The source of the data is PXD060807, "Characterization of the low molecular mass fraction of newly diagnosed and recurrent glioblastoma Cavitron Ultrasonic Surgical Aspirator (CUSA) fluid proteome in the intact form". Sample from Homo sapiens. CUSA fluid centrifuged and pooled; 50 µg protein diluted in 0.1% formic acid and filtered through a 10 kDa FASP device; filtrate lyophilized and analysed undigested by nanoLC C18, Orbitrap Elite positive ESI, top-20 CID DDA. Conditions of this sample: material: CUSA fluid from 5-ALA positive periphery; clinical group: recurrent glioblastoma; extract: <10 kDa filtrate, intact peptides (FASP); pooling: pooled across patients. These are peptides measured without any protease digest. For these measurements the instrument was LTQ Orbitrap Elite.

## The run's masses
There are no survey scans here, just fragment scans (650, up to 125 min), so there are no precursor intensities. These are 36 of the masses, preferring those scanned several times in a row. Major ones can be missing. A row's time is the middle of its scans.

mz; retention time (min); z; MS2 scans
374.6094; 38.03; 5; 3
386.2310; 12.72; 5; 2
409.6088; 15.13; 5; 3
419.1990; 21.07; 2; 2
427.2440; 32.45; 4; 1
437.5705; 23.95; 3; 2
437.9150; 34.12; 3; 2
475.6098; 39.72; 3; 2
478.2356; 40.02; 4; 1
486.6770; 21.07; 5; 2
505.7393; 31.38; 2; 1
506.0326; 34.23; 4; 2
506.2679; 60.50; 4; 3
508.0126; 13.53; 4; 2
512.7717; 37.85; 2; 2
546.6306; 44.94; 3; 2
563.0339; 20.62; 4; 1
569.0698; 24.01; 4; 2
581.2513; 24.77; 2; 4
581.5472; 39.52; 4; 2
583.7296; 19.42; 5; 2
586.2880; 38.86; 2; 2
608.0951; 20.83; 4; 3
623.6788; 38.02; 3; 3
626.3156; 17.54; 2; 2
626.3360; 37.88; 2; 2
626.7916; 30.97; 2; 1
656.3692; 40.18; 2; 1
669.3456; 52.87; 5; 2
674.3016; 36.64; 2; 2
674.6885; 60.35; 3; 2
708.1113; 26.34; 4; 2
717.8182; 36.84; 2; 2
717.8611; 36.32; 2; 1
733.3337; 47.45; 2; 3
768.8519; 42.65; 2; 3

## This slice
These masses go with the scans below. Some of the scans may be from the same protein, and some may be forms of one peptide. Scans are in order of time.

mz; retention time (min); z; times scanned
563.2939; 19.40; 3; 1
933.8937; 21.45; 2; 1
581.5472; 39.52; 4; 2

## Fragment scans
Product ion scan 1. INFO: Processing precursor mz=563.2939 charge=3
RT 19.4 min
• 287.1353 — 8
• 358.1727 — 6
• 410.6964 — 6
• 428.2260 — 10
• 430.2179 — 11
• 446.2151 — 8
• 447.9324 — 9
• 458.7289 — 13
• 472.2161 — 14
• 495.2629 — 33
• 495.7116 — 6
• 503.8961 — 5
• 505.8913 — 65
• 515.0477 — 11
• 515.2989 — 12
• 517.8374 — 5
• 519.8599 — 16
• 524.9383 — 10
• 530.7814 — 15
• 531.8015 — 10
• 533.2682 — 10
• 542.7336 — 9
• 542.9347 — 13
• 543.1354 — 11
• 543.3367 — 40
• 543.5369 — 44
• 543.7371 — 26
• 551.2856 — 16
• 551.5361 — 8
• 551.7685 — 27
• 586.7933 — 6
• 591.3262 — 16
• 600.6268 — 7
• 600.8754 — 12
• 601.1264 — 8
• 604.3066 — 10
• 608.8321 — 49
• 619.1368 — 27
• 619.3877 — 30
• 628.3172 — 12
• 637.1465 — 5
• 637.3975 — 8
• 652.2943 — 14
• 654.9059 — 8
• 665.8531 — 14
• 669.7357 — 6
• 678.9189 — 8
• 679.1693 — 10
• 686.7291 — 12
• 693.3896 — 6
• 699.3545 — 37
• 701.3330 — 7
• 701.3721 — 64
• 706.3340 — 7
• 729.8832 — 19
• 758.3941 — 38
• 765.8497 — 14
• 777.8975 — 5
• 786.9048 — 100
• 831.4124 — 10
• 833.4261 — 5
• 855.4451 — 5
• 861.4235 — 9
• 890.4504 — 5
Annotated peaks:
- y4, 287.14
- y5 +A, 358.17
- y7 +GG, 472.22
- y8 +R, 628.32
- y9 +A, 699.35
- y11 +GV, 855.45
- y11++, 428.23
- b11, 833.43
- b12 +G, 890.45
- b13++ +V, 495.26
- b14++ +A, 530.78
- b15++ +R, 608.83
- b17++ +GG, 665.85
- b18++ +A, 701.37
- b19++ +G, 729.88
- b20++ +G, 758.39
- b21++ +G, 786.90
- b21-H2O++, 777.90
ID: KGPGPGGPGGAGVARGGAGGGP
Certainty: high
Other possibilities: none in contention
Source protein: Neurogranin (NRGN, Q92686)

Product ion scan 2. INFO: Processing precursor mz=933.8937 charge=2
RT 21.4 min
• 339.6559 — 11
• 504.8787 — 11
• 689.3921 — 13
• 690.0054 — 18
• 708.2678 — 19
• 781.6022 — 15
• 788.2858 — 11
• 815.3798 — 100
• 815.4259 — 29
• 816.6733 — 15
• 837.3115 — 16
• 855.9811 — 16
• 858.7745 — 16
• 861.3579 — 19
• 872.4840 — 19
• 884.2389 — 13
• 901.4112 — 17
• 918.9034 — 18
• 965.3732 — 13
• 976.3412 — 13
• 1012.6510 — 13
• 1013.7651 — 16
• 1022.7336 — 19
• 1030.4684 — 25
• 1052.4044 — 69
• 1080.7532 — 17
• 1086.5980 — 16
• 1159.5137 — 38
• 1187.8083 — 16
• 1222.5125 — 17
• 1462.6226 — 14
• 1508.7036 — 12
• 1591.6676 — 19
Annotated peaks:
- y6, 708.27
- y7 +E, 837.31
- y8 +Q, 965.37
- y9 +S, 1052.40
- y11 +GI, 1222.51
- b7, 815.38
- b9 +SQ, 1030.47
- b10 +E, 1159.51
- b13 +SSE, 1462.62
- b14 +E, 1591.67
ID: KEEEEGISQESSEEEQ
Certainty: fairly high
Other possibilities: none in contention
Source protein: High mobility group protein HMG-I/HMG-Y (HMGA1, P17096)

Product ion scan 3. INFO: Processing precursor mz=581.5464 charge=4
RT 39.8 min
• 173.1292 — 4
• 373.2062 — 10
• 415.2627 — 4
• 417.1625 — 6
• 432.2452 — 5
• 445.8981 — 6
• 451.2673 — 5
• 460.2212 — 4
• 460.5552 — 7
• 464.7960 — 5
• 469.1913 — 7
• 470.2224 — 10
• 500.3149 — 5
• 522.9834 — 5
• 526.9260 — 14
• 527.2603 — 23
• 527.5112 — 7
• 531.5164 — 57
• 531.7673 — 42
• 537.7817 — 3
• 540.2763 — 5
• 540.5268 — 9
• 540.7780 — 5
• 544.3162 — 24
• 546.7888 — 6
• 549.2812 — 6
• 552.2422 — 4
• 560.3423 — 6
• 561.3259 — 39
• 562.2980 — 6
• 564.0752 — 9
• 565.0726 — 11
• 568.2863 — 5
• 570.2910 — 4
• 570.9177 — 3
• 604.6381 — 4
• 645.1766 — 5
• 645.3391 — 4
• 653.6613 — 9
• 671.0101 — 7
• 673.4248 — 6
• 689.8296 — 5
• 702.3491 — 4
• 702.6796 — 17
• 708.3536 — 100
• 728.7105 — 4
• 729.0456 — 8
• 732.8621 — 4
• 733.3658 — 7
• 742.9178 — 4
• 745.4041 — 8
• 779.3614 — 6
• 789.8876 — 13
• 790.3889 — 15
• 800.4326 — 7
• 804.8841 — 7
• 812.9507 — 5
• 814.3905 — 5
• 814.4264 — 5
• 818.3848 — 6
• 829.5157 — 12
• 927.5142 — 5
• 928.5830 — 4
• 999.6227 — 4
Annotated peaks: none made
ID: no reliable match

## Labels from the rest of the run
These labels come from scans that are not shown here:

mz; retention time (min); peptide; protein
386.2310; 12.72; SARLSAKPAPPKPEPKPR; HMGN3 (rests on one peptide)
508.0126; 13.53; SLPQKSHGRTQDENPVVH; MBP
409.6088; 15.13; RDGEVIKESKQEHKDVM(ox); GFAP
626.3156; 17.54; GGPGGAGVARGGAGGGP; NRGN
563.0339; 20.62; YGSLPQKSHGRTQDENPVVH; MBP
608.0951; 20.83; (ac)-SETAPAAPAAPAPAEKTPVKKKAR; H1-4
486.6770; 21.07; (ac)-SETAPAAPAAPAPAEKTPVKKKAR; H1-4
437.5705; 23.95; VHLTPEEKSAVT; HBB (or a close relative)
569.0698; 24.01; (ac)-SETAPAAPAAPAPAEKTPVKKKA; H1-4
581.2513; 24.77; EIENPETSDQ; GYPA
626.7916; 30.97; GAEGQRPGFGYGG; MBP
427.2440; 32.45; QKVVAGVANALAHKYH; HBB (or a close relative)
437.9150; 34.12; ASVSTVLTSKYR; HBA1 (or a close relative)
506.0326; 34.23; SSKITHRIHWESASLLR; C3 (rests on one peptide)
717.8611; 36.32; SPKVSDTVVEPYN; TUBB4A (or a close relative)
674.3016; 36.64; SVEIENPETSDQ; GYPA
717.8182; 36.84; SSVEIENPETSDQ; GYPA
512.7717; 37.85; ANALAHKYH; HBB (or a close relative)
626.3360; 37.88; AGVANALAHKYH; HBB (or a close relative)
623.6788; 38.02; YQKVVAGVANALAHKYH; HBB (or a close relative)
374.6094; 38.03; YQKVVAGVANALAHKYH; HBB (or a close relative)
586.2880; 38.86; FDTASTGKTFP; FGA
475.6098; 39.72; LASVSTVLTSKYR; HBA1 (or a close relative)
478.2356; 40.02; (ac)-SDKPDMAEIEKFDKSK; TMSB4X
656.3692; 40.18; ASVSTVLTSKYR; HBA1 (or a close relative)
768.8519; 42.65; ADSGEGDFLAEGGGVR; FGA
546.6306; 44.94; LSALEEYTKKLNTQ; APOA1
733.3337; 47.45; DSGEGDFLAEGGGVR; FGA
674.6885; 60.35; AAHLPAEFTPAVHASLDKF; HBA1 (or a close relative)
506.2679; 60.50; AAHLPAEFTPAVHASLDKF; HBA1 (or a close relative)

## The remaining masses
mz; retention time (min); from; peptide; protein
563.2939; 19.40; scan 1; KGPGPGGPGGAGVARGGAGGGP; NRGN
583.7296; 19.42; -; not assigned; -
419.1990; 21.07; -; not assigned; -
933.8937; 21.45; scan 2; KEEEEGISQESSEEEQ; HMGA1
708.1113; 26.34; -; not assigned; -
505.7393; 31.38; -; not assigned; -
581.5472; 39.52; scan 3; not assigned; -
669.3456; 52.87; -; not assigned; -